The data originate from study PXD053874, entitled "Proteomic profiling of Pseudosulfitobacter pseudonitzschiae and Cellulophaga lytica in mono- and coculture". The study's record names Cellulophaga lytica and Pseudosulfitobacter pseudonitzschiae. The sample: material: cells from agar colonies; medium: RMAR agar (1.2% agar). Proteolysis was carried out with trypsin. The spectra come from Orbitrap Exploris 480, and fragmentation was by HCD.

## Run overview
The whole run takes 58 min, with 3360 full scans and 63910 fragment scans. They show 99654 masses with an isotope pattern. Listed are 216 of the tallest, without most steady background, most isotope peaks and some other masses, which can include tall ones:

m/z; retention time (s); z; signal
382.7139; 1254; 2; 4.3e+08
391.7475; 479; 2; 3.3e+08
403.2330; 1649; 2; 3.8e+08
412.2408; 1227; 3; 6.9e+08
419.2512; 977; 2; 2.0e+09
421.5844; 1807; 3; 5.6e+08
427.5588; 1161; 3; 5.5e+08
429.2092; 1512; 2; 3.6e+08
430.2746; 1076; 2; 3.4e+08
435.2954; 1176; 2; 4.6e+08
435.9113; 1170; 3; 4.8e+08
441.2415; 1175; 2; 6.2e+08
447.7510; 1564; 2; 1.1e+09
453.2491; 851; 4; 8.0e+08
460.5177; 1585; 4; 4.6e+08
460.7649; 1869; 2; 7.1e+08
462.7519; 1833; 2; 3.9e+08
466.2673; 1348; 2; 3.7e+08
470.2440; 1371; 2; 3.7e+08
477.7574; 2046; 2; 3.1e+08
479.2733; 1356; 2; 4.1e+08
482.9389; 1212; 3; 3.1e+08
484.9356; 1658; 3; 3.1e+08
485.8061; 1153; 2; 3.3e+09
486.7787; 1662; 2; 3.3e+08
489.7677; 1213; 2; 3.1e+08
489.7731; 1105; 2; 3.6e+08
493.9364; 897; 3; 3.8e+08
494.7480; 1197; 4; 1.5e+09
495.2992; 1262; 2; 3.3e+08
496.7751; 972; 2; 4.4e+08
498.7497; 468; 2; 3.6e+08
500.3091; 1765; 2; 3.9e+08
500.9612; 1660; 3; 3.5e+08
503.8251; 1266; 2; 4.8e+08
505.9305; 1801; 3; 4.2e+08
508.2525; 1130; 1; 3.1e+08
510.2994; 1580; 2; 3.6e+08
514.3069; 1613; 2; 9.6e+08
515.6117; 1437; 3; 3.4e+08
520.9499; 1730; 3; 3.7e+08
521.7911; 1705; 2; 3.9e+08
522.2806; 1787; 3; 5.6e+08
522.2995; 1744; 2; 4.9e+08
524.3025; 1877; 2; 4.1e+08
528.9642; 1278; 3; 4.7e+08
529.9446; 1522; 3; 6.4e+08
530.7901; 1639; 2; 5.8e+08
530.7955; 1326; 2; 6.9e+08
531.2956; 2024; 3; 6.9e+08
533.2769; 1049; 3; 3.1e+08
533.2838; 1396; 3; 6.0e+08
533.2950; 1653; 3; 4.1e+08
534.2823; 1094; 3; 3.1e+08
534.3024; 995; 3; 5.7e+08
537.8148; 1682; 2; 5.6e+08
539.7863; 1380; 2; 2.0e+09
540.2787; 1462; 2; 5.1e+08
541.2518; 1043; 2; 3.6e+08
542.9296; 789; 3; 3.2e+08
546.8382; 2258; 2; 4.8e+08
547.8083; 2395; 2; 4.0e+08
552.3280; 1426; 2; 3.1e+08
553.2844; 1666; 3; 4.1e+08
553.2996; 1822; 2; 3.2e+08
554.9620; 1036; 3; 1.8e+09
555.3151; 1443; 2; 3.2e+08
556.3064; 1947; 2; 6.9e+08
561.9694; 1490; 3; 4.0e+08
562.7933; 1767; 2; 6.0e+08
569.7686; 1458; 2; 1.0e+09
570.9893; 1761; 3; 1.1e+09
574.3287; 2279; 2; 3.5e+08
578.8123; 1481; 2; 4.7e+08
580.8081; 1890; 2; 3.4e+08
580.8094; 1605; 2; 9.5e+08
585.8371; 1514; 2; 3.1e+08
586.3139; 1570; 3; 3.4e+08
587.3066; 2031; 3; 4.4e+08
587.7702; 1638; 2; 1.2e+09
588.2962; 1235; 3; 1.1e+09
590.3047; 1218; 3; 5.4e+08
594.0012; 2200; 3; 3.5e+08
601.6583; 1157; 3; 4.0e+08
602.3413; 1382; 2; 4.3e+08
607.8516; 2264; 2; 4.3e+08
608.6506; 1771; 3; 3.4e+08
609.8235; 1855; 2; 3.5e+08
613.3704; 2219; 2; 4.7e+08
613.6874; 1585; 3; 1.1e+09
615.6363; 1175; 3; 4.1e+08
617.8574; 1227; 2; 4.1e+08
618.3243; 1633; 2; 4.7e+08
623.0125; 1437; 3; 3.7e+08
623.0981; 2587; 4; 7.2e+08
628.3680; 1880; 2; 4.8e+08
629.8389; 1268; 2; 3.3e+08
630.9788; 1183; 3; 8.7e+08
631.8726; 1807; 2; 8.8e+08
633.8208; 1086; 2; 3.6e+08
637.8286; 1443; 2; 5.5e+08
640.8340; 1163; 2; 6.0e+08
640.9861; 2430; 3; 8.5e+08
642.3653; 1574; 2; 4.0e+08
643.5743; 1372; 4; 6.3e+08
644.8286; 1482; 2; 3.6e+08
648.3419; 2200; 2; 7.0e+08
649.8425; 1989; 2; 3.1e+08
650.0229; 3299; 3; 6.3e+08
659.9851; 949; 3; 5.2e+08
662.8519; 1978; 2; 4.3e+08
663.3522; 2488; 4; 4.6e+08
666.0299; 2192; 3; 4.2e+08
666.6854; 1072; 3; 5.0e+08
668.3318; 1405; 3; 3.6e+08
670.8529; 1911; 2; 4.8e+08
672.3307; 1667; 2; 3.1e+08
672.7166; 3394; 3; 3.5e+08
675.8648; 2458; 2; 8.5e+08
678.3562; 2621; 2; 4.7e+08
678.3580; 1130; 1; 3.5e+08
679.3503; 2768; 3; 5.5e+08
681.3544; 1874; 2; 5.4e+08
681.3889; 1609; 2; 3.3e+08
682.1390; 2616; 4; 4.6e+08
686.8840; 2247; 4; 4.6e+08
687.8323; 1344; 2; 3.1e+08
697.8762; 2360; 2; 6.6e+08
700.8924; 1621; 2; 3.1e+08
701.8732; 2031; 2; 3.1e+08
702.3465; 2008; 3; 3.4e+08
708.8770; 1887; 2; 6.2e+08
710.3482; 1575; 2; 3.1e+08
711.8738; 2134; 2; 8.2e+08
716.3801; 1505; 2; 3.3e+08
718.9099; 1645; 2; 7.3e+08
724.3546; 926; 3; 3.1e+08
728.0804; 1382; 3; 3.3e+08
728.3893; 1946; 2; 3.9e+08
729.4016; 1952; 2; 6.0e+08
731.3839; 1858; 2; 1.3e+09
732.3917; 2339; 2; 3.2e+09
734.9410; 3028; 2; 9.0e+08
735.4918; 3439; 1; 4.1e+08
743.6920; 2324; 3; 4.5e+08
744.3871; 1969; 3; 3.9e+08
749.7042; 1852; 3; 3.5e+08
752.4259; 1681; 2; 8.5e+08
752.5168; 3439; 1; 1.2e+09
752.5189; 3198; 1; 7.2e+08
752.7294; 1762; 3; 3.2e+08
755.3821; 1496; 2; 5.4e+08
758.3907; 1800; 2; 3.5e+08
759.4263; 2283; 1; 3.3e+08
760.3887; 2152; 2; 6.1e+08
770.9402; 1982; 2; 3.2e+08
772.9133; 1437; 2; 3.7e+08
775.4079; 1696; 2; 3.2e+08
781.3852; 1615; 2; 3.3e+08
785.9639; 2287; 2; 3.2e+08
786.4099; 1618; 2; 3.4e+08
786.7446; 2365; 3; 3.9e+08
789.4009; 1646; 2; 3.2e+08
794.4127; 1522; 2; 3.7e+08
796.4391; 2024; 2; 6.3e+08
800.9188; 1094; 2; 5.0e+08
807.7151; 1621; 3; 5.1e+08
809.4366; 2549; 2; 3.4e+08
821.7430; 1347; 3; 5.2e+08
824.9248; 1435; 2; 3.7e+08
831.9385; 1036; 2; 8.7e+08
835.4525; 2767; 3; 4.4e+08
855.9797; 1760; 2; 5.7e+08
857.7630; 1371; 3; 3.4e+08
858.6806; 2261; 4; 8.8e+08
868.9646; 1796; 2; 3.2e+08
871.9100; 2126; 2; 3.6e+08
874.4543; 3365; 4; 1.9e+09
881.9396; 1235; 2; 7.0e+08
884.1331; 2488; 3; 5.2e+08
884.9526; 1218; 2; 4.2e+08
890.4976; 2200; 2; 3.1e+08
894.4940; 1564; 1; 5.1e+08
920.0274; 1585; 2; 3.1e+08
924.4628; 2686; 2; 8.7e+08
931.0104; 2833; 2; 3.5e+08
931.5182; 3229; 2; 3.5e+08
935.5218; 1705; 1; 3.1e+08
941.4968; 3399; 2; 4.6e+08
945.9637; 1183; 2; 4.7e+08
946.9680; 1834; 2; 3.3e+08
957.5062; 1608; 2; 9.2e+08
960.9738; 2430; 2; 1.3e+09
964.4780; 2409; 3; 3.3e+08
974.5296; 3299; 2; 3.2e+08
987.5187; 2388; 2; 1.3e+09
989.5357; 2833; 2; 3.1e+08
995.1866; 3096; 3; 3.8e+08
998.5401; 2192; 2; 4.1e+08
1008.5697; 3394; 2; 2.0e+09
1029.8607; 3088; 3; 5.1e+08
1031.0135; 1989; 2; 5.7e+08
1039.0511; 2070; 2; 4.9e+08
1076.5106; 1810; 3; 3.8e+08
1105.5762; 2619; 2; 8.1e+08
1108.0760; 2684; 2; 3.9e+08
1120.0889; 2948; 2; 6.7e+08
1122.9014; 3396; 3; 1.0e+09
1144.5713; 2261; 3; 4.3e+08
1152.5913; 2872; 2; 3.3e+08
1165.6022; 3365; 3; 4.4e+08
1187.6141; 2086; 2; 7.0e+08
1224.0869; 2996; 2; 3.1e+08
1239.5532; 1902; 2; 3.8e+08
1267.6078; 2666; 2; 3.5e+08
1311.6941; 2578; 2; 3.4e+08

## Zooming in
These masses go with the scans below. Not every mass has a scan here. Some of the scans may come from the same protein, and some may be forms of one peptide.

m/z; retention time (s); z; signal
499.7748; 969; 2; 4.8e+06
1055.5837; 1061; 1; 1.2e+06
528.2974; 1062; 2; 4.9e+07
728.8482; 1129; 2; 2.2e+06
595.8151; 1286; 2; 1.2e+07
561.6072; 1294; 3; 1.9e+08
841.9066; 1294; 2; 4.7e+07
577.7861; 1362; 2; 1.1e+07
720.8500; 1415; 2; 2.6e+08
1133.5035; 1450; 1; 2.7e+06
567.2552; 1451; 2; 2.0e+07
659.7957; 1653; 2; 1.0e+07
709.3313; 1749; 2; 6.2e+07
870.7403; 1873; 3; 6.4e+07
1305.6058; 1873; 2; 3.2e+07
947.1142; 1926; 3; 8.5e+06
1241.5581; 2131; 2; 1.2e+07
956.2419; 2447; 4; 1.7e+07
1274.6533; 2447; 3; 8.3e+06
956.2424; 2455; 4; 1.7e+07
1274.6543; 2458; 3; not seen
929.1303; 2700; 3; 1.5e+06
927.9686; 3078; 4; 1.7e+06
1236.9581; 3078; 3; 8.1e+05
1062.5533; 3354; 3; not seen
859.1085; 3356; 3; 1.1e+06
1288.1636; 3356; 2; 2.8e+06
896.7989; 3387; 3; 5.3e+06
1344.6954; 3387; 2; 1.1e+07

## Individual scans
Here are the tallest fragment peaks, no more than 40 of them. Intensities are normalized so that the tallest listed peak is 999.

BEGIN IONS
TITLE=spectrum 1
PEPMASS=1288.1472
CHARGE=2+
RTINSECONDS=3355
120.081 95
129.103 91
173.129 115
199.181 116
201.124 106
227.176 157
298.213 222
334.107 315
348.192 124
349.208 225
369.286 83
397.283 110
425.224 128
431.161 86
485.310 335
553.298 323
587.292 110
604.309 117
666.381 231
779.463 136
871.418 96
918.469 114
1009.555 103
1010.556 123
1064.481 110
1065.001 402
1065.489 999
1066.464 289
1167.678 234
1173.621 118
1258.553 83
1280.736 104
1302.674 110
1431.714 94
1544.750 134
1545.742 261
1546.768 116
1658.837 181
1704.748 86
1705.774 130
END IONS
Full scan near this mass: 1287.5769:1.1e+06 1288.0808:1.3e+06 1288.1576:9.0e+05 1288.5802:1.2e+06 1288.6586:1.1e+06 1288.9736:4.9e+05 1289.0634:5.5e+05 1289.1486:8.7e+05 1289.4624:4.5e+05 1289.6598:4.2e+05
Match: TVFANASNLLNEEYTEILGFTTK
Conf.: strong, 90%
Source protein: TonB-dependent receptor plug (Celly_0153, F0RGG3)
Peak annotations: y5 = 553.298; y6 = 666.381; y3 = 349.208; y7 = 779.463; y13 = 1544.750; b3 = 348.192; y9 13C = 1010.556; b6 = 604.309; a2 = 173.129; b9 = 918.469; b2 = 201.124; y9 = 1009.555; immonium F = 120.081; y1-H2O = 129.103

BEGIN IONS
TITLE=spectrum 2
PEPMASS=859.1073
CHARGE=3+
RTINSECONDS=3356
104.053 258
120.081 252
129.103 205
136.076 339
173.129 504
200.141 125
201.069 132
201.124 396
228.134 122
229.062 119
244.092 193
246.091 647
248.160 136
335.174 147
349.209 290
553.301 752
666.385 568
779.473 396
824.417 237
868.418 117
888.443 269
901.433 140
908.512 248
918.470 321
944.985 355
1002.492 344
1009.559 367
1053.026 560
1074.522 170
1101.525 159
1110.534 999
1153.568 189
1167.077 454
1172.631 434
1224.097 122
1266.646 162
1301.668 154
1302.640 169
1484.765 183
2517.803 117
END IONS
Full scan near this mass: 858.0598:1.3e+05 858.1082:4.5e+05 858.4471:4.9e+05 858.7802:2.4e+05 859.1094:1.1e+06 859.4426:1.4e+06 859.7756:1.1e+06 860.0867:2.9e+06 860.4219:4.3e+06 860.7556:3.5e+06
The same neutral mass as scan 1, in a different charge state and at about the same time. Shared peaks include that scan's b2, b9, y3, y5, y6, y7 and y9.
Match: TVFANASNLLNEEYTEILGFTTK
Conf.: very strong, 99%
Source protein: TonB-dependent receptor plug (Celly_0153, F0RGG3)
Peak annotations: y5 = 553.301; y6 = 666.385; a2 = 173.129; y10 = 1172.631; b2 = 201.124; y7 = 779.473; y9 = 1009.559; immonium Y = 136.076; b9 = 918.470; y3 = 349.209; immonium F = 120.081; y8 = 908.512; y1-H2O = 129.103; int(NE) = 244.092; y11 = 1301.668; y2 = 248.160; int(NL-CO) = 200.141; int(NL) = 228.134

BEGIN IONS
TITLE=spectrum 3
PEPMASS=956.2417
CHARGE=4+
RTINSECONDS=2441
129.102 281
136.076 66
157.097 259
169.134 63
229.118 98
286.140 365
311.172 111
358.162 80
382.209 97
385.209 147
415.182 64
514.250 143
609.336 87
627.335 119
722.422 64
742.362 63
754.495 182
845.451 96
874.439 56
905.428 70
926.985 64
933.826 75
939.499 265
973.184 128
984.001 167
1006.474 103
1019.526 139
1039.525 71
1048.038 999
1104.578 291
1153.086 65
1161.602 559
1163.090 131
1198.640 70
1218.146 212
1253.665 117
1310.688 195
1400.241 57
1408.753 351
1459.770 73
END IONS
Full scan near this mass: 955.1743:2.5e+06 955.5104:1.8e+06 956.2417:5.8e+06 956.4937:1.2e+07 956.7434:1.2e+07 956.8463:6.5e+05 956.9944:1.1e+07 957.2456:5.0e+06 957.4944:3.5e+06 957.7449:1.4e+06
Match: GVEVELDYTPVNALNIGANYTFTEREGDAGIRLPK
Conf.: very strong, 99%
Source protein: TonB-dependent receptor plug (Celly_0153, F0RGG3)
Peak annotations: y19^2 = 1048.038; y21^2 = 1161.602; b3 = 286.140; y26^2 = 1408.753; y20^2 = 1104.578; a2 = 129.102; y26^3 = 939.499; b2 = 157.097; y22^2 = 1218.146; y24^2 = 1310.688; y7 = 754.495; y17^2 = 984.001; b4 = 385.209; b5 = 514.250; y18^2 = 1019.526; y27^3 = 973.184; b6 = 627.335; y23^2 = 1253.665; int(PVN) = 311.172; b9 = 1006.474; int(VE) = 229.118; int(PVNA) = 382.209; y15^2 = 845.451; b6-H2O = 609.336; int(EVE) = 358.162; y19-NH3^2 = 1039.525; b8 = 905.428; immonium Y = 136.076; y21-NH3^2 = 1153.086; y16^2 = 926.985; b7 = 742.362; y26-NH3^2 = 1400.241

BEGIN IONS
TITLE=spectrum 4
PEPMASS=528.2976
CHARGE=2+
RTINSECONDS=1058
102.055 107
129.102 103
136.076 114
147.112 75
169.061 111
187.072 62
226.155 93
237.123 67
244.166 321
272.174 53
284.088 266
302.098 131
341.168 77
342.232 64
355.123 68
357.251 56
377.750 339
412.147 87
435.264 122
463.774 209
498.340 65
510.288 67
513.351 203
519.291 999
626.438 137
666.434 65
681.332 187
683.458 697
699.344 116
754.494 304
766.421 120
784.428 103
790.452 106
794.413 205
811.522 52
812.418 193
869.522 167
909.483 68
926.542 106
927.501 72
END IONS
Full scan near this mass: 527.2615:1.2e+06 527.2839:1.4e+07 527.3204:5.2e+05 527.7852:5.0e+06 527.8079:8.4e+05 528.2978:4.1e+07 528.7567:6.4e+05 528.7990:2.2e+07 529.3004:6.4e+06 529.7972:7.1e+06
Match: EGDAGIRLPK
Conf.: very strong, 99%
Source protein: TonB-dependent receptor plug (Celly_0153, F0RGG3)
Peak annotations: precursor-H2O^2 = 519.291; y6 = 683.458; y7^2 = 377.750; y2 = 244.166; y7 = 754.494; b3-H2O = 284.088; y9^2 = 463.774; b8-H2O = 794.413; y4 = 513.351; b7-H2O = 681.332; y8 = 869.522; y5 = 626.438; b3 = 302.098; y8^2 = 435.264; b7 = 699.344; b2-H2O = 169.061; a1 = 102.055; y9 = 926.542; y1-H2O = 129.102; y2-H2O = 226.155; b5-H2O = 412.147; b7-H2O^2 = 341.168; y1 = 147.112; b9 = 909.483; b4-H2O = 355.123; y6-NH3 = 666.434; y6^2 = 342.232; b2 = 187.072; y3 = 357.251

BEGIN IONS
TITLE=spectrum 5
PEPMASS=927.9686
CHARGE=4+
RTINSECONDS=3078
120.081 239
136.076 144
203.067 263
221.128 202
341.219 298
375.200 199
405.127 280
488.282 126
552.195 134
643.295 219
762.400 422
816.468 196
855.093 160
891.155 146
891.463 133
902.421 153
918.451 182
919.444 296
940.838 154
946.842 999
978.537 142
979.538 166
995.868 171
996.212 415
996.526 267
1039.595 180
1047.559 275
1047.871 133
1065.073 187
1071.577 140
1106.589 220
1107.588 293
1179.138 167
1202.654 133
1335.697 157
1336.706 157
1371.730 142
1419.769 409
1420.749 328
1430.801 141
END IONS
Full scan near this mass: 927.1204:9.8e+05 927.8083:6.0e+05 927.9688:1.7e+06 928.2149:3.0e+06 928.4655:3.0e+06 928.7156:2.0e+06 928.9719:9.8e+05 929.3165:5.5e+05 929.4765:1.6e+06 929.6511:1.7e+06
Match: SDSDFATFPATNVNLHAYTLLDLYISHTLINNK
Conf.: strong, 90%
Source protein: TonB-dependent receptor plug (Celly_0153, F0RGG3)
Peak annotations: y25^3 = 946.842; y25^2 = 1419.769; int(LIN) = 341.219; b4 = 405.127; b2 = 203.067; immonium F = 120.081; y3 = 375.200; y18^2 = 1065.073; y9 = 1039.595; y26^3 = 995.868; immonium Y = 136.076; b5 = 552.195; y10 = 1202.654; y4 = 488.282

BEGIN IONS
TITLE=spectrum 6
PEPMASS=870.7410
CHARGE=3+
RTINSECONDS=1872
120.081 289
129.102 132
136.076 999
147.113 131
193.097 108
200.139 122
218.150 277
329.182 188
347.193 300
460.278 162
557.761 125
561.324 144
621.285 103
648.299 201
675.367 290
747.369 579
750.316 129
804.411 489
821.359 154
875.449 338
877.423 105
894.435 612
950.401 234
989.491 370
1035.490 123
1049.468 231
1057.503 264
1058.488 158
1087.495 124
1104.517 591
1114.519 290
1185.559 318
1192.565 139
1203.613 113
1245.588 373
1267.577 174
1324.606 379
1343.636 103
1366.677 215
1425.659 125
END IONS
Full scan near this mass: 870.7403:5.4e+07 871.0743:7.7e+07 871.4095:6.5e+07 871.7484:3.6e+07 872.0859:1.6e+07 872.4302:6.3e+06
Match: KEENFVFYGATGYDNAENTIEAK
Conf.: very strong, 99%
Source protein: TonB-dependent receptor plug (Celly_0153, F0RGG3)
Peak annotations: immonium Y = 136.076; b7 = 894.435; y10 = 1104.517; b6 = 747.369; y7 = 804.411; y12 = 1324.606; y9 = 989.491; y8 = 875.449; b10 = 1185.559; y3 = 347.193; y6 = 675.367; b9 = 1114.519; immonium F = 120.081; y2 = 218.150; b8 = 1057.503; b5 = 648.299; y3-H2O = 329.182; y11 = 1267.577; y4 = 460.278; y5 = 561.324; y1-H2O = 129.102; y1 = 147.113; b9^2 = 557.761; y13 = 1425.659; y10-NH3 = 1087.495; y2-H2O = 200.139; b12 = 1343.636
Apparently also in the isolation window: NLNTVIDRNYYPVVEAENSNMR [z=3] - y6 = 750.316; y7 = 821.359; y8 = 950.401; y9 = 1049.468; b10 = 1203.613; y11 = 1245.588; b11 = 1366.677

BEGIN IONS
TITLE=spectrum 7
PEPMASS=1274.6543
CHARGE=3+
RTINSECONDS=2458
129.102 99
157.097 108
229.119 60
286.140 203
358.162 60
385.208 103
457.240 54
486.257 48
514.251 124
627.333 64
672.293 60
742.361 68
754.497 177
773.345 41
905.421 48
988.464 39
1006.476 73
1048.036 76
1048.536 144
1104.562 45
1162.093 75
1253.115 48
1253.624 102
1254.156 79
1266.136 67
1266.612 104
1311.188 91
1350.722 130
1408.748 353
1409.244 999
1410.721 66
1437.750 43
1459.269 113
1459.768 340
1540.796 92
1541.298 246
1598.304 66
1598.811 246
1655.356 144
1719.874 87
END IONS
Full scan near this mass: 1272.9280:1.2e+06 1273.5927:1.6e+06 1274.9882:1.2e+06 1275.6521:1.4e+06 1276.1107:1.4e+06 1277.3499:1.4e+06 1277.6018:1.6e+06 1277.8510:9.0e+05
Same neutral mass as scan 3, in a different charge state and at about the same time. Recurring here: scan 3's b6, b7, b8, b9, y7, y19^2, y20^2 and y26^2.
Match: GVEVELDYTPVNALNIGANYTFTEREGDAGIRLPK
Conf.: strong, 90%
Source protein: TonB-dependent receptor plug (Celly_0153, F0RGG3)
Peak annotations: y26^2 13C = 1409.244; y26^2 = 1408.748; y27^2 13C = 1459.768; y28^2 13C = 1541.298; b3 = 286.140; y7 = 754.497; y19^2 13C = 1048.536; b5 = 514.251; y27^2 = 1459.269; b2 = 157.097; b4 = 385.208; a2 = 129.102; y28^2 = 1540.796; y19^2 = 1048.036; b9 = 1006.476; b7 = 742.361; y29^2 = 1598.304; b6 = 627.333; int(EVE) = 358.162; a5 = 486.257; b8 = 905.421; y20^2 = 1104.562; b9-H2O = 988.464

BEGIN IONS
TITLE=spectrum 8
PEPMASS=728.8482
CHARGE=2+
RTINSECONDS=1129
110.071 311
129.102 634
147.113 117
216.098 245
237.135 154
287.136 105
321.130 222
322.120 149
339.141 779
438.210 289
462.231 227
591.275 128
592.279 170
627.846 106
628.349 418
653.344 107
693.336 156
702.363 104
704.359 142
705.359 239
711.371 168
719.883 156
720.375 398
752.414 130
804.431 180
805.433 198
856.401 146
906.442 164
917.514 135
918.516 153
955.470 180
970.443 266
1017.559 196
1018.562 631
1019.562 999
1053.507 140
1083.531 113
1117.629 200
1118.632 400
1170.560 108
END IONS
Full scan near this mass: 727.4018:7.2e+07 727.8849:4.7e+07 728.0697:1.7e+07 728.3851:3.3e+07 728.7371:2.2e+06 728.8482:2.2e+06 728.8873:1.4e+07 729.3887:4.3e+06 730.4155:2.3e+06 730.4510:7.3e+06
Match: TNASLNYTM[+15.9949]VGNR
Conf.: strong, 90%
Source protein: TonB-dependent receptor plug (Celly_0153, F0RGG3)
Peak annotations: y8 = 970.443; b2 = 216.098; y8-CH4SO = 906.442; y6 = 693.336; y7 = 856.401; y9 = 1083.531; y10 = 1170.560; b3 = 287.136
Apparently also in the isolation window: SNHVTLVLESNNK [z=2] - y1 = 147.113; b3 = 339.141; b4 = 438.210; y4 = 462.231; y5 = 591.275; y6 = 704.359; y9 = 1017.559

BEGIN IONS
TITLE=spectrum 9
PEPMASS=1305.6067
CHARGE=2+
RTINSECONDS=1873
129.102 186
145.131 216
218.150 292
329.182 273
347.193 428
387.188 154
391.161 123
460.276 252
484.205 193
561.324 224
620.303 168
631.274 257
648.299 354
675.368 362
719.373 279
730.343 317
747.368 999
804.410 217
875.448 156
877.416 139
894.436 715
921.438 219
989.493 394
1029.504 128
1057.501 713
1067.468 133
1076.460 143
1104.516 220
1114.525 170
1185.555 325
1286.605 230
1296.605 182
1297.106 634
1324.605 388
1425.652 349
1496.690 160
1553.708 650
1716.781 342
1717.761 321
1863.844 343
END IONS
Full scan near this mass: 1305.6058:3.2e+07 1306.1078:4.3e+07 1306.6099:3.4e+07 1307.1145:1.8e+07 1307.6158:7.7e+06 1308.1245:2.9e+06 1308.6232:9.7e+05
The same neutral mass as scan 6, in a different charge state and at about the same time. Recurring here: that scan's y5, y6, y7, y8, y9, y10, y12 and y13.
Match: KEENFVFYGATGYDNAENTIEAK
Conf.: very strong, 99%
Source protein: TonB-dependent receptor plug (Celly_0153, F0RGG3)
Peak annotations: b6 = 747.368; b7 = 894.436; b8 = 1057.501; y15 = 1553.708; y3 = 347.193; y9 = 989.493; y12 = 1324.605; y6 = 675.368; b5 = 648.299; y13 = 1425.652; y17 = 1863.844; y16 = 1716.781; b10 = 1185.555; b15-H2O = 1717.761; b6-NH3 = 730.343; y2 = 218.150; a6 = 719.373; y3-H2O = 329.182; b5-NH3 = 631.274; y4 = 460.276; b11 = 1286.605; y5 = 561.324; y10 = 1104.516; y7 = 804.410; b4-NH3 = 484.205; y1-H2O = 129.102; precursor-H2O^2 = 1296.605; b9 = 1114.525; a5 = 620.303; y14 = 1496.690; y8 = 875.448; b3 = 387.188; b7-NH3 = 877.416; a8 = 1029.504; int(ENF) = 391.161

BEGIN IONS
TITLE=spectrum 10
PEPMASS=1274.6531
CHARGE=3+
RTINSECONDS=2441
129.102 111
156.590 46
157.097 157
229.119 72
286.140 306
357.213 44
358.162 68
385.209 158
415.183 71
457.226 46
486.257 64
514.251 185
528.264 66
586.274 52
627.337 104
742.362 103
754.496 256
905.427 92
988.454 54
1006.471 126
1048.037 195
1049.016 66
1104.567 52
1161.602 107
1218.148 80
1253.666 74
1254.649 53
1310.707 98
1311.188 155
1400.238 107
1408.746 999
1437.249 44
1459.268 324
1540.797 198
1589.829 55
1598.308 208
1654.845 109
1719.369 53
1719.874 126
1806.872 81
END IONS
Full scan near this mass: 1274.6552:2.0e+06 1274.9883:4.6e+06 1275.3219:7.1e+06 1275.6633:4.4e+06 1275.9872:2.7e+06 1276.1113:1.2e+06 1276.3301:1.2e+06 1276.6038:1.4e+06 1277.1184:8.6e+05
Same neutral mass as scan 3, in a different charge state and at about the same time. Shared peaks include scan 3's b9, y7, y19^2, y20^2, y21^2, y22^2, y23^2 and y26^2.
Match: GVEVELDYTPVNALNIGANYTFTEREGDAGIRLPK
Conf.: strong, 90%
Source protein: TonB-dependent receptor plug (Celly_0153, F0RGG3)
Peak annotations: y26^2 = 1408.746; y27^2 = 1459.268; b3 = 286.140; y7 = 754.496; y29^2 = 1598.308; y28^2 = 1540.797; y19^2 = 1048.037; b5 = 514.251; b4 = 385.209; b2 = 157.097; y31^2 13C = 1719.874; b9 = 1006.471; a2 = 129.102; y30^2 = 1654.845; y21^2 = 1161.602; y26-NH3^2 = 1400.238; b6 = 627.337; b7 = 742.362; b8 = 905.427; y22^2 = 1218.148; y23^2 = 1253.666; int(VE) = 229.119; int(EVE) = 358.162; a5 = 486.257; b9-H2O = 988.454; y31^2 = 1719.369; y20^2 = 1104.567; a4 = 357.213

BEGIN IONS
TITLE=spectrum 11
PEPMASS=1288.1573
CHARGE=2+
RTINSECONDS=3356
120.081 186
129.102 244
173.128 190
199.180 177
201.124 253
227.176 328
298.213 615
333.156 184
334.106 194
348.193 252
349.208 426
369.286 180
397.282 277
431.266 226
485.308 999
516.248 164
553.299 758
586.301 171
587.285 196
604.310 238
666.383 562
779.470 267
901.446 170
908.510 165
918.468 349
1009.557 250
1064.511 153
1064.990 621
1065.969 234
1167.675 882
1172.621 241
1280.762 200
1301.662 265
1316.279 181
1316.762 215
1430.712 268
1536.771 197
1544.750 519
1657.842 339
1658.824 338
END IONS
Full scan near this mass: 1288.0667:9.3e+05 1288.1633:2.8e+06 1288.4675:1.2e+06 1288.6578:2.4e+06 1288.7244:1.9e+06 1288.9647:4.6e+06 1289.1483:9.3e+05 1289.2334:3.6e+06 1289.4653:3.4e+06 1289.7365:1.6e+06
Same neutral mass as scan 2, at another charge and at about the same time. The peaks in common include that scan's y3, y5, y6, y7, y8, y9, y10 and y11.
Match: TVFANASNLLNEEYTEILGFTTK
Conf.: very strong, 99%
Source protein: TonB-dependent receptor plug (Celly_0153, F0RGG3)
Peak annotations: y5 = 553.299; y6 = 666.383; y13 = 1544.750; y3 = 349.208; b9 = 918.468; y14 = 1657.842; int(LL) = 227.176; y12 = 1430.712; y7 = 779.470; y11 = 1301.662; b2 = 201.124; b3 = 348.193; y9 = 1009.557; y1-H2O = 129.102; y10 = 1172.621; b6 = 604.310; int(ILGF) = 431.266; b6-NH3 = 587.285; a2 = 173.128; immonium F = 120.081; int(FAN) = 333.156; int(LL-CO) = 199.180; b6-H2O = 586.301; b9-NH3 = 901.446; y8 = 908.510; b5-NH3 = 516.248

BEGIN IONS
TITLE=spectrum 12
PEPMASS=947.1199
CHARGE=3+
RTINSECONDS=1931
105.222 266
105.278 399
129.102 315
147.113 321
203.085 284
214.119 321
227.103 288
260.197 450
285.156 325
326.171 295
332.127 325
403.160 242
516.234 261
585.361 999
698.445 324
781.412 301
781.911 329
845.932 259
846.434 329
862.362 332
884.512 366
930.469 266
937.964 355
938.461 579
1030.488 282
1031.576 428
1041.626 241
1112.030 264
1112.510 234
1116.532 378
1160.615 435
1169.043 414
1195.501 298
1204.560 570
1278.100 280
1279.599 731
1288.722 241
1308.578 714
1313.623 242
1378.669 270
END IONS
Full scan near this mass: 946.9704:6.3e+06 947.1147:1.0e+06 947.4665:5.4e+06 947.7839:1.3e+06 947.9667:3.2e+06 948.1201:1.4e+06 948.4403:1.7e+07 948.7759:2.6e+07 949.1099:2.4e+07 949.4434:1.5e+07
Match: VNAFANYNFSDRTNASLNYTMVGNR
Conf.: strong, 90%
Source protein: TonB-dependent receptor plug (Celly_0153, F0RGG3)
Peak annotations: y21^2 = 1204.560; y20^2 = 1169.043; b3 = 285.156; b2 = 214.119; y18^2 = 1030.488; y22^2 = 1278.100; y19^2 = 1112.030; y23^2 = 1313.623
Apparently also in the isolation window: SGELEVYADSYFTEKR [z=2] - b5 = 516.234; y7 = 930.469; y9 = 1116.532; y10 = 1279.599; y11 = 1378.669

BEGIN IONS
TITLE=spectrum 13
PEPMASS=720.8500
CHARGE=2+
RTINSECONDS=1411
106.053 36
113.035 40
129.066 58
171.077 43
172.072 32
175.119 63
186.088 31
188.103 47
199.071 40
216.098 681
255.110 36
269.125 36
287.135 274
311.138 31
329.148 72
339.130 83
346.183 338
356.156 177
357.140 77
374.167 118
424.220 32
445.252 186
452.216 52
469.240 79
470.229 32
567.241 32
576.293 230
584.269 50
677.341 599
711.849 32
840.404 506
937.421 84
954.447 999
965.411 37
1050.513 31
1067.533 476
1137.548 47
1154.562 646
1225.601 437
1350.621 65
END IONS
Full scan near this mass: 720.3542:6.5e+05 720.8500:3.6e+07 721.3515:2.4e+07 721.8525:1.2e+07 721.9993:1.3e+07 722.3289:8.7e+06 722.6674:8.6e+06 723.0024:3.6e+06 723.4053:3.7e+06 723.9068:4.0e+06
Compared with scan 8, the neutral mass is about 16.00 Da lighter. Recurring here: scan 8's b2 and b3. Shifted by that mass: that scan's y6 to 677.341, y7 to 840.404, y8 to 954.447, y9 to 1067.533, y10 to 1154.562.
Match: TNASLNYTMVGNR
Conf.: very strong, 99%
Source protein: TonB-dependent receptor plug (Celly_0153, F0RGG3)
Peak annotations: y8 = 954.447; b2 = 216.098; y10 = 1154.562; y6 = 677.341; y7 = 840.404; y9 = 1067.533; y11 = 1225.601; y3 = 346.183; b3 = 287.135; y5 = 576.293; y4 = 445.252; b4-H2O = 356.156; b4 = 374.167; y8-NH3 = 937.421; b5-H2O = 469.240; b4-NH3 = 357.140; y1 = 175.119; b6-NH3 = 584.269; a2 = 188.103; b2-NH3 = 199.071; b3-H2O = 269.125; precursor-H2O^2 = 711.849; b5-NH3 = 470.229; int(GN) = 172.072; y9-NH3 = 1050.513; int(NA) = 186.088

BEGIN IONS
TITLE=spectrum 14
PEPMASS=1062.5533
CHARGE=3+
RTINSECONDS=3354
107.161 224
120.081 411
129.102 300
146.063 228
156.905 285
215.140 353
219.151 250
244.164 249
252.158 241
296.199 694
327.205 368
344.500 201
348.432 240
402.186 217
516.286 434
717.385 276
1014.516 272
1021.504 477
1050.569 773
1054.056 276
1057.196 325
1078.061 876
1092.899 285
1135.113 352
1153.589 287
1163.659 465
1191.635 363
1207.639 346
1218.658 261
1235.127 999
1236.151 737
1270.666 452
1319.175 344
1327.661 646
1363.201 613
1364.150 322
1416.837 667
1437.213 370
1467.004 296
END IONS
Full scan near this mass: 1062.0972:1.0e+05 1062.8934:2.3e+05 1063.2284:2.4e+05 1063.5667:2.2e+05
Match: LTVFANASNLLNEEYTEILGFTTKGANVR
Conf.: strong, 90%
Source protein: TonB-dependent receptor plug (Celly_0153, F0RGG3)
Peak annotations: y22^2 = 1235.127; y19^2 = 1078.061; y10 = 1050.569; b3-H2O = 296.199; y24^2 = 1327.661; y25^2 = 1363.201; y18^2 = 1021.504; y11 = 1163.659; y23^2 = 1270.666; y5 = 516.286; immonium F = 120.081; y21^2 = 1191.635; b2 = 215.140; y24-NH3^2 = 1319.175; b7 = 717.385; b10-NH3 = 1014.516

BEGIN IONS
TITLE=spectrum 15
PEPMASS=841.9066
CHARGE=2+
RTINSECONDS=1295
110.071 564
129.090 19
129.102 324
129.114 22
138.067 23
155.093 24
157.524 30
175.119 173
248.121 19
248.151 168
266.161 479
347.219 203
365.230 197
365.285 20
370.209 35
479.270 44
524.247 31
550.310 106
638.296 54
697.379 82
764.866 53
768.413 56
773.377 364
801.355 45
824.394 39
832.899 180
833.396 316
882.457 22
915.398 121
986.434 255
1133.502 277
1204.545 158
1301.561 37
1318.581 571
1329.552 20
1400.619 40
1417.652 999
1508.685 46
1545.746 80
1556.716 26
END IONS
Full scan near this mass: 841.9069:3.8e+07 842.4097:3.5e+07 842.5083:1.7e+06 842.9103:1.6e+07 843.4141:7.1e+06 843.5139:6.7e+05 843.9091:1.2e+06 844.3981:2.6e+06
Match: HKVNAFANYNFSDR
Conf.: very strong, 99%
Source protein: TonB-dependent receptor plug (Celly_0153, F0RGG3)
Peak annotations: y12 = 1417.652; y11 = 1318.581; immonium H = 110.071; b2 = 266.161; y13^2 = 773.377; precursor-NH3^2 = 833.396; y9 = 1133.502; y8 = 986.434; b3-H2O = 347.219; b3 = 365.230; precursor-H2O^2 = 832.899; y1 = 175.119; b2-H2O = 248.151; y10 = 1204.545; y7 = 915.398; b5 = 550.310; b6 = 697.379; y13 = 1545.746; b7 = 768.413; y5 = 638.296; y13-NH3^2 = 764.866; b13 = 1508.685; y6 = 801.355; b4 = 479.270; y12-NH3 = 1400.619; y11-NH3 = 1301.561; y4 = 524.247; immonium R = 129.114; b8 = 882.457

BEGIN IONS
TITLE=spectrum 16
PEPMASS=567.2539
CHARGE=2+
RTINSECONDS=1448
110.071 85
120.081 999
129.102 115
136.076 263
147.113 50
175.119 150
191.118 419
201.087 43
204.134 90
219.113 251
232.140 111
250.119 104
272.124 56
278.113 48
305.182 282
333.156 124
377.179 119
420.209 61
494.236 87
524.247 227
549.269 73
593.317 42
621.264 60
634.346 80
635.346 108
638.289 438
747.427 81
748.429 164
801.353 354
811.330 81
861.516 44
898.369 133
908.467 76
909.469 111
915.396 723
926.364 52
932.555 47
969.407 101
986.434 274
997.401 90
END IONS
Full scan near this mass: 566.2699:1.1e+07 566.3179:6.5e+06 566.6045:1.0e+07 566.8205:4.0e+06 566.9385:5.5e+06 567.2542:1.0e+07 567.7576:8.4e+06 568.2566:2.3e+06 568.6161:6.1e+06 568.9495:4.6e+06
Compared with scan 15, this peptide measures about 549.31 Da lighter. Recurring here: that scan's y1, y4, y5, y6, y7 and y8. Shifted by that mass: scan 15's b7 to 219.113 (b2 here), b8 to 333.156 (b3 here).
Match: FANYNFSDR
Conf.: very strong, 99%
Source protein: TonB-dependent receptor plug (Celly_0153, F0RGG3)
Peak annotations: immonium F = 120.081; y7 = 915.396; y5 = 638.289; a2 = 191.118; y6 = 801.353; y8 = 986.434; immonium Y = 136.076; b2 = 219.113; y4 = 524.247; y1 = 175.119; y7-NH3 = 898.369; b3 = 333.156; y3 = 377.179; int(NY-CO) = 250.119; y8-NH3 = 969.407; y5-NH3 = 621.264; int(NY) = 278.113

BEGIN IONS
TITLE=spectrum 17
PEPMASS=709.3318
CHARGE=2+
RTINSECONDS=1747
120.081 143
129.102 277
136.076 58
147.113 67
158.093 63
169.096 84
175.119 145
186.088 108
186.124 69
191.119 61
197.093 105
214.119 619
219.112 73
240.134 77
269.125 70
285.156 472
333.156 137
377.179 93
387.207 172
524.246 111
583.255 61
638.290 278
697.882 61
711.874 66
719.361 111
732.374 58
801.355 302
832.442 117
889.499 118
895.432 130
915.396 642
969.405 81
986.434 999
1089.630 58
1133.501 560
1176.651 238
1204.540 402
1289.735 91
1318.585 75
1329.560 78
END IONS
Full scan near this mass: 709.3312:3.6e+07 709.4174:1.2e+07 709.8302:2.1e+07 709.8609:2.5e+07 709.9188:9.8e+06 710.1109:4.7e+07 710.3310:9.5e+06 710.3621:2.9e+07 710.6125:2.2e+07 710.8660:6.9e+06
Against scan 15, this peptide measures about 265.15 Da lighter. The peaks in common include that scan's y4, y5, y6, y7, y8, y9, y10 and y11. Moved by the same mass: scan 15's b4 to 214.119 (b2 here), b5 to 285.156 (b3 here).
Match: VNAFANYNFSDR
Conf.: very strong, 99%
Source protein: TonB-dependent receptor plug (Celly_0153, F0RGG3)
Peak annotations: y8 = 986.434; y7 = 915.396; b2 = 214.119; y9 = 1133.501; b3 = 285.156; y10 = 1204.540; y6 = 801.355; y5 = 638.290; y1 = 175.119; immonium F = 120.081; int(NAF) = 333.156; y4 = 524.246; int(NA) = 186.088; b2-NH3 = 197.093; y3 = 377.179; y8-NH3 = 969.405; y11 = 1318.585; int(AF) = 219.112; a2 = 186.124; y1-NH3 = 158.093; int(AF-CO) = 191.119; immonium Y = 136.076

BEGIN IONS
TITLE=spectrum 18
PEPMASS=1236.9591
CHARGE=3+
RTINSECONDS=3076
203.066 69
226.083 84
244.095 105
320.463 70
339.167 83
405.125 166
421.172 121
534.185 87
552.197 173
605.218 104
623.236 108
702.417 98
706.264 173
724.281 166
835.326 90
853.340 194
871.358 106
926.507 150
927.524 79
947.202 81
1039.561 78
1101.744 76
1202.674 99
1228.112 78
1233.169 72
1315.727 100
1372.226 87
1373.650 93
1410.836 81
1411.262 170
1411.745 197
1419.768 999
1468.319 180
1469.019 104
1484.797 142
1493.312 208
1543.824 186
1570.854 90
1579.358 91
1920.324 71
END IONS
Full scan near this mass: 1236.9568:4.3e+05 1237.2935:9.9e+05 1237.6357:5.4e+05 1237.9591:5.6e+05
The same neutral mass as scan 5, at another charge and at about the same time. The peaks in common include scan 5's b2, b4, b5, y10 and y25^2.
Match: SDSDFATFPATNVNLHAYTLLDLYISHTLINNK
Conf.: strong, 90%
Source protein: TonB-dependent receptor plug (Celly_0153, F0RGG3)
Peak annotations: y25^2 = 1419.768; y26^2 = 1493.312; b8-H2O = 853.340; y13 = 1543.824; b7-H2O = 706.264; b5 = 552.197; y25-NH3^2 = 1411.262; b4 = 405.125; b7 = 724.281; y8 = 926.507; y26-NH3^2 = 1484.797; int(SDFA) = 421.172; b6 = 623.236; b8 = 871.358; b6-H2O = 605.218; y11 = 1315.727; y10 = 1202.674; y6 = 702.417; y28^2 = 1579.358; y28-NH3^2 = 1570.854; b5-H2O = 534.185; b2 = 203.066

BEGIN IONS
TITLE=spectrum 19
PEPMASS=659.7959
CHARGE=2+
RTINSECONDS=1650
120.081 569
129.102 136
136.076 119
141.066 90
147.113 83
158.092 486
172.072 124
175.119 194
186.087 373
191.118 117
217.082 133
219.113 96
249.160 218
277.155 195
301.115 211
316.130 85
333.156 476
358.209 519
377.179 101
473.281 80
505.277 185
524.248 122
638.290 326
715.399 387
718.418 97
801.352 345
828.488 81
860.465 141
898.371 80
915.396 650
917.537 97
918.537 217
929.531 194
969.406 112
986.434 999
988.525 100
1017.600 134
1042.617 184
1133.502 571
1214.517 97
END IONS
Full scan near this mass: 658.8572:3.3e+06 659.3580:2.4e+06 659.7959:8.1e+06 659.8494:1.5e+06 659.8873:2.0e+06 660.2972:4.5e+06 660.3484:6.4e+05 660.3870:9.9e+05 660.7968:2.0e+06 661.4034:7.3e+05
Compared with scan 17, the neutral mass is about 99.07 Da lighter. Shared peaks include that scan's y1, y3, y4, y5, y6, y7, y8 and y9. Moved by the same mass: scan 17's b3 to 186.087 (b2 here).
Match: NAFANYNFSDR
Conf.: very strong, 99%
Source protein: TonB-dependent receptor plug (Celly_0153, F0RGG3)
Peak annotations: y8 = 986.434; y7 = 915.396; y9 = 1133.502; immonium F = 120.081; a2 = 158.092; b3 = 333.156; b2 = 186.087; y6 = 801.352; y5 = 638.290; y1 = 175.119; y4 = 524.248; immonium Y = 136.076; int(AF-CO) = 191.118; y8-NH3 = 969.406; y3 = 377.179; int(AF) = 219.113; b3-NH3 = 316.130; y7-NH3 = 898.371

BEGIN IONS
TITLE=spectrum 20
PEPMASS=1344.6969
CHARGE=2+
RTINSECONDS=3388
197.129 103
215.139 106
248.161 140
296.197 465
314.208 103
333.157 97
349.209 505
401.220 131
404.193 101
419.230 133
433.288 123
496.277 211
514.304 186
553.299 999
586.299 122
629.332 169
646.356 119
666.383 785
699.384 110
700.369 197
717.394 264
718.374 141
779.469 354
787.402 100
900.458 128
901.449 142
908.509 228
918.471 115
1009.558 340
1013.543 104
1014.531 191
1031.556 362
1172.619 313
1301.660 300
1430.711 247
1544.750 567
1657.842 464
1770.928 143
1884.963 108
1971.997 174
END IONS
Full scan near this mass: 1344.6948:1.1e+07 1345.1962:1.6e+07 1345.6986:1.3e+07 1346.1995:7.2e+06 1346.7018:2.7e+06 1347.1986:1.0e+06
Relative to scan 2, this peptide measures about 113.08 Da heavier. Recurring here: that scan's y3, y5, y6, y7, y8, y9, y10 and y11. Shifted by that mass: that scan's b2 to 314.208 (b3 here), b9 to 1031.556 (b10 here).
Match: LTVFANASNLLNEEYTEILGFTTK
Conf.: very strong, 99%
Source protein: TonB-dependent receptor plug (Celly_0153, F0RGG3)
Peak annotations: y5 = 553.299; y6 = 666.383; y13 = 1544.750; y3 = 349.209; b3-H2O = 296.197; y14 = 1657.842; b10 = 1031.556; y7 = 779.469; y9 = 1009.558; y10 = 1172.619; y11 = 1301.660; b7 = 717.394; y12 = 1430.711; y8 = 908.509; y4 = 496.277; b7-NH3 = 700.369; b10-NH3 = 1014.531; b5-H2O = 514.304; y17 = 1971.997; b6-NH3 = 629.332; y15 = 1770.928; b9-NH3 = 901.449; y2 = 248.161; int(TVFA) = 419.230; b9-H2O = 900.458; b6 = 646.356; b9 = 918.471; b7-H2O = 699.384; y16 = 1884.963; b2 = 215.139; b10-H2O = 1013.543; b2-H2O = 197.129; b3 = 314.208; int(FANA) = 404.193; b8-NH3 = 787.402; int(FAN) = 333.157

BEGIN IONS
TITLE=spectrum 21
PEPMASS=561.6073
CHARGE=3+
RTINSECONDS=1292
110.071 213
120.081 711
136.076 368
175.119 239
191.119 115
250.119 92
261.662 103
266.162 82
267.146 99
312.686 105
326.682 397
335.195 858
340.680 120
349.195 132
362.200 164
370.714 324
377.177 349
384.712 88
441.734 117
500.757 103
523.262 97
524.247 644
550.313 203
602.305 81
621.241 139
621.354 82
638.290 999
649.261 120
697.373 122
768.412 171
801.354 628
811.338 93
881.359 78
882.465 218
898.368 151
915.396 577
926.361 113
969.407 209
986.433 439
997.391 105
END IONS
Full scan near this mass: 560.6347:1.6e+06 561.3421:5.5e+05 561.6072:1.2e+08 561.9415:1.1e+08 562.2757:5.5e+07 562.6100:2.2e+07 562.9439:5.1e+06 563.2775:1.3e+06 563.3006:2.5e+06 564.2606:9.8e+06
Same neutral mass as scan 15, in a different charge state and at about the same time. Recurring here: scan 15's b7, b8, y1, y4, y5, y6, y7 and y8.
Match: HKVNAFANYNFSDR
Conf.: very strong, 99%
Source protein: TonB-dependent receptor plug (Celly_0153, F0RGG3)
Peak annotations: y5 = 638.290; immonium F = 120.081; y4 = 524.247; y6 = 801.354; y7 = 915.396; y8 = 986.433; immonium Y = 136.076; y3 = 377.177; y1 = 175.119; b8 = 882.465; immonium H = 110.071; y8-NH3 = 969.407; b5 = 550.313; b7 = 768.412; y7-NH3 = 898.368; b6^2 = 349.195; b6 = 697.373; b6-NH3^2 = 340.680; b8^2 = 441.734; b5-NH3^2 = 267.146; b9^2 = 523.262; b7^2 = 384.712; b2 = 266.162

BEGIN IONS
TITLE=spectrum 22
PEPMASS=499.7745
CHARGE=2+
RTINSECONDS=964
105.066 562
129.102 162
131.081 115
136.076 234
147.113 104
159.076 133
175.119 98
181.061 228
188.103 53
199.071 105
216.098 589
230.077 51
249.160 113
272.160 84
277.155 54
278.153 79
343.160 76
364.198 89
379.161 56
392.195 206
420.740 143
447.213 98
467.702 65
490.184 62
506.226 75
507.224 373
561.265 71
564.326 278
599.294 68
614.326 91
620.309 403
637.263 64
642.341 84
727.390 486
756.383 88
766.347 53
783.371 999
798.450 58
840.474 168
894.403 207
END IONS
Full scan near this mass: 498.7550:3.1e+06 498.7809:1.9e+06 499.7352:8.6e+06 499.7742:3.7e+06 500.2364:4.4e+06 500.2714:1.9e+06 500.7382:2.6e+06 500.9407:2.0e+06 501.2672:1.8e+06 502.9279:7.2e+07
Match: SALYFNRK
Conf.: very strong, 98%
Source protein: TonB-dependent receptor plug (Celly_0153, F0RGG3)
Peak annotations: y5 = 727.390; y4 = 564.326; immonium Y = 136.076; y6 = 840.474; y1-H2O = 129.102; y6^2 = 420.740; b2 = 159.076; a2 = 131.081; y1 = 147.113; y5^2 = 364.198; b3 = 272.160

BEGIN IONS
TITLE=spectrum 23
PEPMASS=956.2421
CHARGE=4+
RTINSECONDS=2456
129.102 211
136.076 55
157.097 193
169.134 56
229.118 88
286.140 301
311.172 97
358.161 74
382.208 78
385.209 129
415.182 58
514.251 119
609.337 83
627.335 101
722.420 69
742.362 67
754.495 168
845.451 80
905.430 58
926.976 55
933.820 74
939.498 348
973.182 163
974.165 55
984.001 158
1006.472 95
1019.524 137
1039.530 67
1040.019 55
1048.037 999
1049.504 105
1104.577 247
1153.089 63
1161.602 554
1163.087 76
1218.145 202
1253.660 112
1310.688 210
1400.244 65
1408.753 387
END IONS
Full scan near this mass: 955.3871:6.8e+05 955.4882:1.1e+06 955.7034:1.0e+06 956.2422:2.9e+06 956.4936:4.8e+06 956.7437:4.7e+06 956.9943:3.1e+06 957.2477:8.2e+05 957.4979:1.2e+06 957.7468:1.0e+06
The same precursor as scan 3 and at about the same time. Recurring here: scan 3's y20^2, y21^2, y22^2, y23^2, y24^2, y26^2, y26^3 and y27^3.
Match: GVEVELDYTPVNALNIGANYTFTEREGDAGIRLPK
Conf.: very strong, 99%
Source protein: TonB-dependent receptor plug (Celly_0153, F0RGG3)
Peak annotations: y19^2 = 1048.037; y21^2 = 1161.602; y26^2 = 1408.753; y26^3 = 939.498; b3 = 286.140; y20^2 = 1104.577; a2 = 129.102; y24^2 = 1310.688; y22^2 = 1218.145; b2 = 157.097; y7 = 754.495; y27^3 = 973.182; y17^2 = 984.001; y18^2 = 1019.524; b4 = 385.209; b5 = 514.251; y23^2 = 1253.660; b6 = 627.335; int(PVN) = 311.172; b9 = 1006.472; int(VE) = 229.118; int(PVNALN) = 609.337; y15^2 = 845.451; int(PVNA) = 382.208; int(EVE) = 358.161; b7 = 742.362; y19-NH3^2 = 1039.530; y26-NH3^2 = 1400.244; y21-NH3^2 = 1153.089; b8 = 905.430; y16^2 = 926.976; immonium Y = 136.076

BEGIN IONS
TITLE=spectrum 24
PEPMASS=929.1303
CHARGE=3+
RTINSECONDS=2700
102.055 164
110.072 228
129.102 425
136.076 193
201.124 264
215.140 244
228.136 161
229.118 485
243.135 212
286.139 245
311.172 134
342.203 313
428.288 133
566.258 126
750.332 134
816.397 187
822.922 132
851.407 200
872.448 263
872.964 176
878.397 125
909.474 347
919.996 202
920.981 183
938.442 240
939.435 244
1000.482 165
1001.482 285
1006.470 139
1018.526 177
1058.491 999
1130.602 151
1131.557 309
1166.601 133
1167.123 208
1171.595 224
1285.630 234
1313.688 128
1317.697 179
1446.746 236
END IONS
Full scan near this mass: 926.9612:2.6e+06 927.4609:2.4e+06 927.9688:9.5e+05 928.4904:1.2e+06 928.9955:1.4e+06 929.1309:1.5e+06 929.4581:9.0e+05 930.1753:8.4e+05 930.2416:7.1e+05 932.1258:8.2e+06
Match: GVEVELDYTPVNALNIGANYTFTER
Conf.: strong, 90%
Source protein: TonB-dependent receptor plug (Celly_0153, F0RGG3)
Peak annotations: y9 = 1058.491; a2 = 129.102; int(VEL) = 342.203; y8 = 1001.482; b3 = 286.139; y11 = 1285.630; y10 = 1171.595; immonium Y = 136.076; y6 = 816.397; immonium E = 102.055; b9 = 1006.470; int(PVN) = 311.172

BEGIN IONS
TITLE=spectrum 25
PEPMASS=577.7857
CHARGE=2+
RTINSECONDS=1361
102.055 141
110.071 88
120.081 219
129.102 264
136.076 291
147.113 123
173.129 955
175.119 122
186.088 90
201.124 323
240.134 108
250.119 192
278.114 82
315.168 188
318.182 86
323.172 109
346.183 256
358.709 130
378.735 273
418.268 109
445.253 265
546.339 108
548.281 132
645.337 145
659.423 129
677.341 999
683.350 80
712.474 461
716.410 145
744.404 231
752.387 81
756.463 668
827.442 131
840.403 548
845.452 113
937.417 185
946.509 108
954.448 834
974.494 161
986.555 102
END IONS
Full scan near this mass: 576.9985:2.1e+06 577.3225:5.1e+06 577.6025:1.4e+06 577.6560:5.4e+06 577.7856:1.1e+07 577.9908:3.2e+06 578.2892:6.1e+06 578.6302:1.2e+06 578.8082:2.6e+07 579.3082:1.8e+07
Relative to scan 13, the neutral mass is about 286.13 Da lighter. Shared peaks include scan 13's y1, y3, y4, y6, y7 and y8.
Match: SLNYTMVGNR
Conf.: very strong, 99%
Source protein: TonB-dependent receptor plug (Celly_0153, F0RGG3)
Peak annotations: y6 = 677.341; a2 = 173.129; y8 = 954.448; y7 = 840.403; b2 = 201.124; immonium Y = 136.076; y4 = 445.253; y3 = 346.183; int(NY-CO) = 250.119; b3 = 315.168; y8-NH3 = 937.417; y1 = 175.119; int(NY) = 278.114

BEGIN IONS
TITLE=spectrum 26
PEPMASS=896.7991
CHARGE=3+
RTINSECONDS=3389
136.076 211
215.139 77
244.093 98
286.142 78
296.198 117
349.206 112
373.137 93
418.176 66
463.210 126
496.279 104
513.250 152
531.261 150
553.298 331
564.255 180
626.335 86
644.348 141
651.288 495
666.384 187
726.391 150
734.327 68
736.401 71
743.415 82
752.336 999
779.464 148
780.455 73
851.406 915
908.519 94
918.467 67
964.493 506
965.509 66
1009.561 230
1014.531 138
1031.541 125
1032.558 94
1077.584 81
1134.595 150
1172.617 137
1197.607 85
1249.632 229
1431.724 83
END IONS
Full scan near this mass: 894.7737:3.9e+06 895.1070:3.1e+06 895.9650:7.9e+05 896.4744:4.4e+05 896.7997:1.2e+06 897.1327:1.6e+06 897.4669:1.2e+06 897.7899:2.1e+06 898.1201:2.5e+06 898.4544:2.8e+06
The same neutral mass as scan 20, at another charge and at about the same time. The peaks in common include scan 20's y3, y4, y5, y6, y7, y8, y9 and y10.
Match: LTVFANASNLLNEEYTEILGFTTK
Conf.: strong, 90%
Source protein: TonB-dependent receptor plug (Celly_0153, F0RGG3)
Peak annotations: y5 = 553.298; y9 = 1009.561; immonium Y = 136.076; y6 = 666.384; y7 = 779.464; b10-NH3 = 1014.531; y10 = 1172.617; b10 = 1031.541; b3-H2O = 296.198; y3 = 349.206; y4 = 496.279; y8 = 908.519; int(NEE) = 373.137; b2 = 215.139; b9 = 918.467

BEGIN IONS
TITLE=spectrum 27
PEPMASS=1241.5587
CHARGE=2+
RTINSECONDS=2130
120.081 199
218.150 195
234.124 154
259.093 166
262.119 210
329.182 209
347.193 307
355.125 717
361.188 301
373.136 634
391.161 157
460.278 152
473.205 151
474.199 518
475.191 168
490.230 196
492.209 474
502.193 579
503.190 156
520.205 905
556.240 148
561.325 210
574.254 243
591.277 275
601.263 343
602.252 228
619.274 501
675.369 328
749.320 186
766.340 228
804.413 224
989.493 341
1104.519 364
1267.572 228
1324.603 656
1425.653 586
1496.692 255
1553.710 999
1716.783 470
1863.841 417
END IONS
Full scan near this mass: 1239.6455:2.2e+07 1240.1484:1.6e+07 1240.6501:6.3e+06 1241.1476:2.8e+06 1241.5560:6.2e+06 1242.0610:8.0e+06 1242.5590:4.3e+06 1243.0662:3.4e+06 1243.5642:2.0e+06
Relative to scan 9, this peptide measures about 128.10 Da lighter. The peaks in common include that scan's y9, y10, y12, y13, y14, y15, y16 and y17. Moved by the same mass: that scan's b3 to 259.093 (b2 here), b5 to 520.205 (b4 here), b6 to 619.274 (b5 here), b7 to 766.340 (b6 here).
Match: EENFVFYGATGYDNAENTIEAK
Conf.: very strong, 99%
Source protein: TonB-dependent receptor plug (Celly_0153, F0RGG3)
Peak annotations: y15 = 1553.710; b4 = 520.205; b3-H2O = 355.125; y12 = 1324.603; b3 = 373.136; y13 = 1425.653; b4-H2O = 502.193; b5 = 619.274; a4 = 492.209; y16 = 1716.783; y17 = 1863.841; y10 = 1104.519; b5-H2O = 601.263; y9 = 989.493; y6 = 675.369; y3 = 347.193; int(NFV) = 361.188; a5 = 591.277; y14 = 1496.692; b5-NH3 = 602.252; y11 = 1267.572; b6 = 766.340; y7 = 804.413; int(NF) = 262.119; y5 = 561.325; y3-H2O = 329.182; immonium F = 120.081; int(ENFV) = 490.230; y2 = 218.150; b6-NH3 = 749.320; b2 = 259.093; int(ENF) = 391.161; int(NF-CO) = 234.124; y4 = 460.278

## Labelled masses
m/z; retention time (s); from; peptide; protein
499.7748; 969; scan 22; SALYFNRK; TonB-dependent receptor plug (F0RGG3)
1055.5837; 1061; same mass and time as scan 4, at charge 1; EGDAGIRLPK; TonB-dependent receptor plug (F0RGG3)
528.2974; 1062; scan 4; EGDAGIRLPK; TonB-dependent receptor plug (F0RGG3)
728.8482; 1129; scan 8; TNASLNYTM[+15.9949]VGNR; TonB-dependent receptor plug (F0RGG3)
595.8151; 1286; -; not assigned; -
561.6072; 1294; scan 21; HKVNAFANYNFSDR; TonB-dependent receptor plug (F0RGG3)
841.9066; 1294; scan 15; HKVNAFANYNFSDR; TonB-dependent receptor plug (F0RGG3)
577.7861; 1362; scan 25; SLNYTMVGNR; TonB-dependent receptor plug (F0RGG3)
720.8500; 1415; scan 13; TNASLNYTMVGNR; TonB-dependent receptor plug (F0RGG3)
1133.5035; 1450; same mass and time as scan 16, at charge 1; FANYNFSDR; TonB-dependent receptor plug (F0RGG3)
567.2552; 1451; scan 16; FANYNFSDR; TonB-dependent receptor plug (F0RGG3)
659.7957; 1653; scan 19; NAFANYNFSDR; TonB-dependent receptor plug (F0RGG3)
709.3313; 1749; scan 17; VNAFANYNFSDR; TonB-dependent receptor plug (F0RGG3)
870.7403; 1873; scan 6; KEENFVFYGATGYDNAENTIEAK; TonB-dependent receptor plug (F0RGG3)
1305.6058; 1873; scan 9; KEENFVFYGATGYDNAENTIEAK; TonB-dependent receptor plug (F0RGG3)
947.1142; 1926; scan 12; VNAFANYNFSDRTNASLNYTMVGNR; TonB-dependent receptor plug (F0RGG3)
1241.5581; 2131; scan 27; EENFVFYGATGYDNAENTIEAK; TonB-dependent receptor plug (F0RGG3)
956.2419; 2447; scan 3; GVEVELDYTPVNALNIGANYTFTEREGDAGIRLPK; TonB-dependent receptor plug (F0RGG3)
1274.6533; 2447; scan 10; GVEVELDYTPVNALNIGANYTFTEREGDAGIRLPK; TonB-dependent receptor plug (F0RGG3)
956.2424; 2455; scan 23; GVEVELDYTPVNALNIGANYTFTEREGDAGIRLPK; TonB-dependent receptor plug (F0RGG3)
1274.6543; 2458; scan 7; GVEVELDYTPVNALNIGANYTFTEREGDAGIRLPK; TonB-dependent receptor plug (F0RGG3)
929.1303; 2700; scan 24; GVEVELDYTPVNALNIGANYTFTER; TonB-dependent receptor plug (F0RGG3)
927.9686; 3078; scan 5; SDSDFATFPATNVNLHAYTLLDLYISHTLINNK; TonB-dependent receptor plug (F0RGG3)
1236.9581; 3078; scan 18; SDSDFATFPATNVNLHAYTLLDLYISHTLINNK; TonB-dependent receptor plug (F0RGG3)
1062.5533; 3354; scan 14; LTVFANASNLLNEEYTEILGFTTKGANVR; TonB-dependent receptor plug (F0RGG3)
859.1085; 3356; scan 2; TVFANASNLLNEEYTEILGFTTK; TonB-dependent receptor plug (F0RGG3)
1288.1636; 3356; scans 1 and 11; TVFANASNLLNEEYTEILGFTTK; TonB-dependent receptor plug (F0RGG3)
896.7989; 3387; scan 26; LTVFANASNLLNEEYTEILGFTTK; TonB-dependent receptor plug (F0RGG3)
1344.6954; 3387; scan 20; LTVFANASNLLNEEYTEILGFTTK; TonB-dependent receptor plug (F0RGG3)

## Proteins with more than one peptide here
- Scans 1, 2, 3, 4, 5, 6, 7, 8, 9, 10, 11, 12, 13, 14, 15, 16, 17, 18, 19, 20, 21, 22, 23, 24, 25, 26 and 27: 17 peptides of TonB-dependent receptor plug (Celly_0153, F0RGG3). These scans cover residues 461-614 of its 621 residues.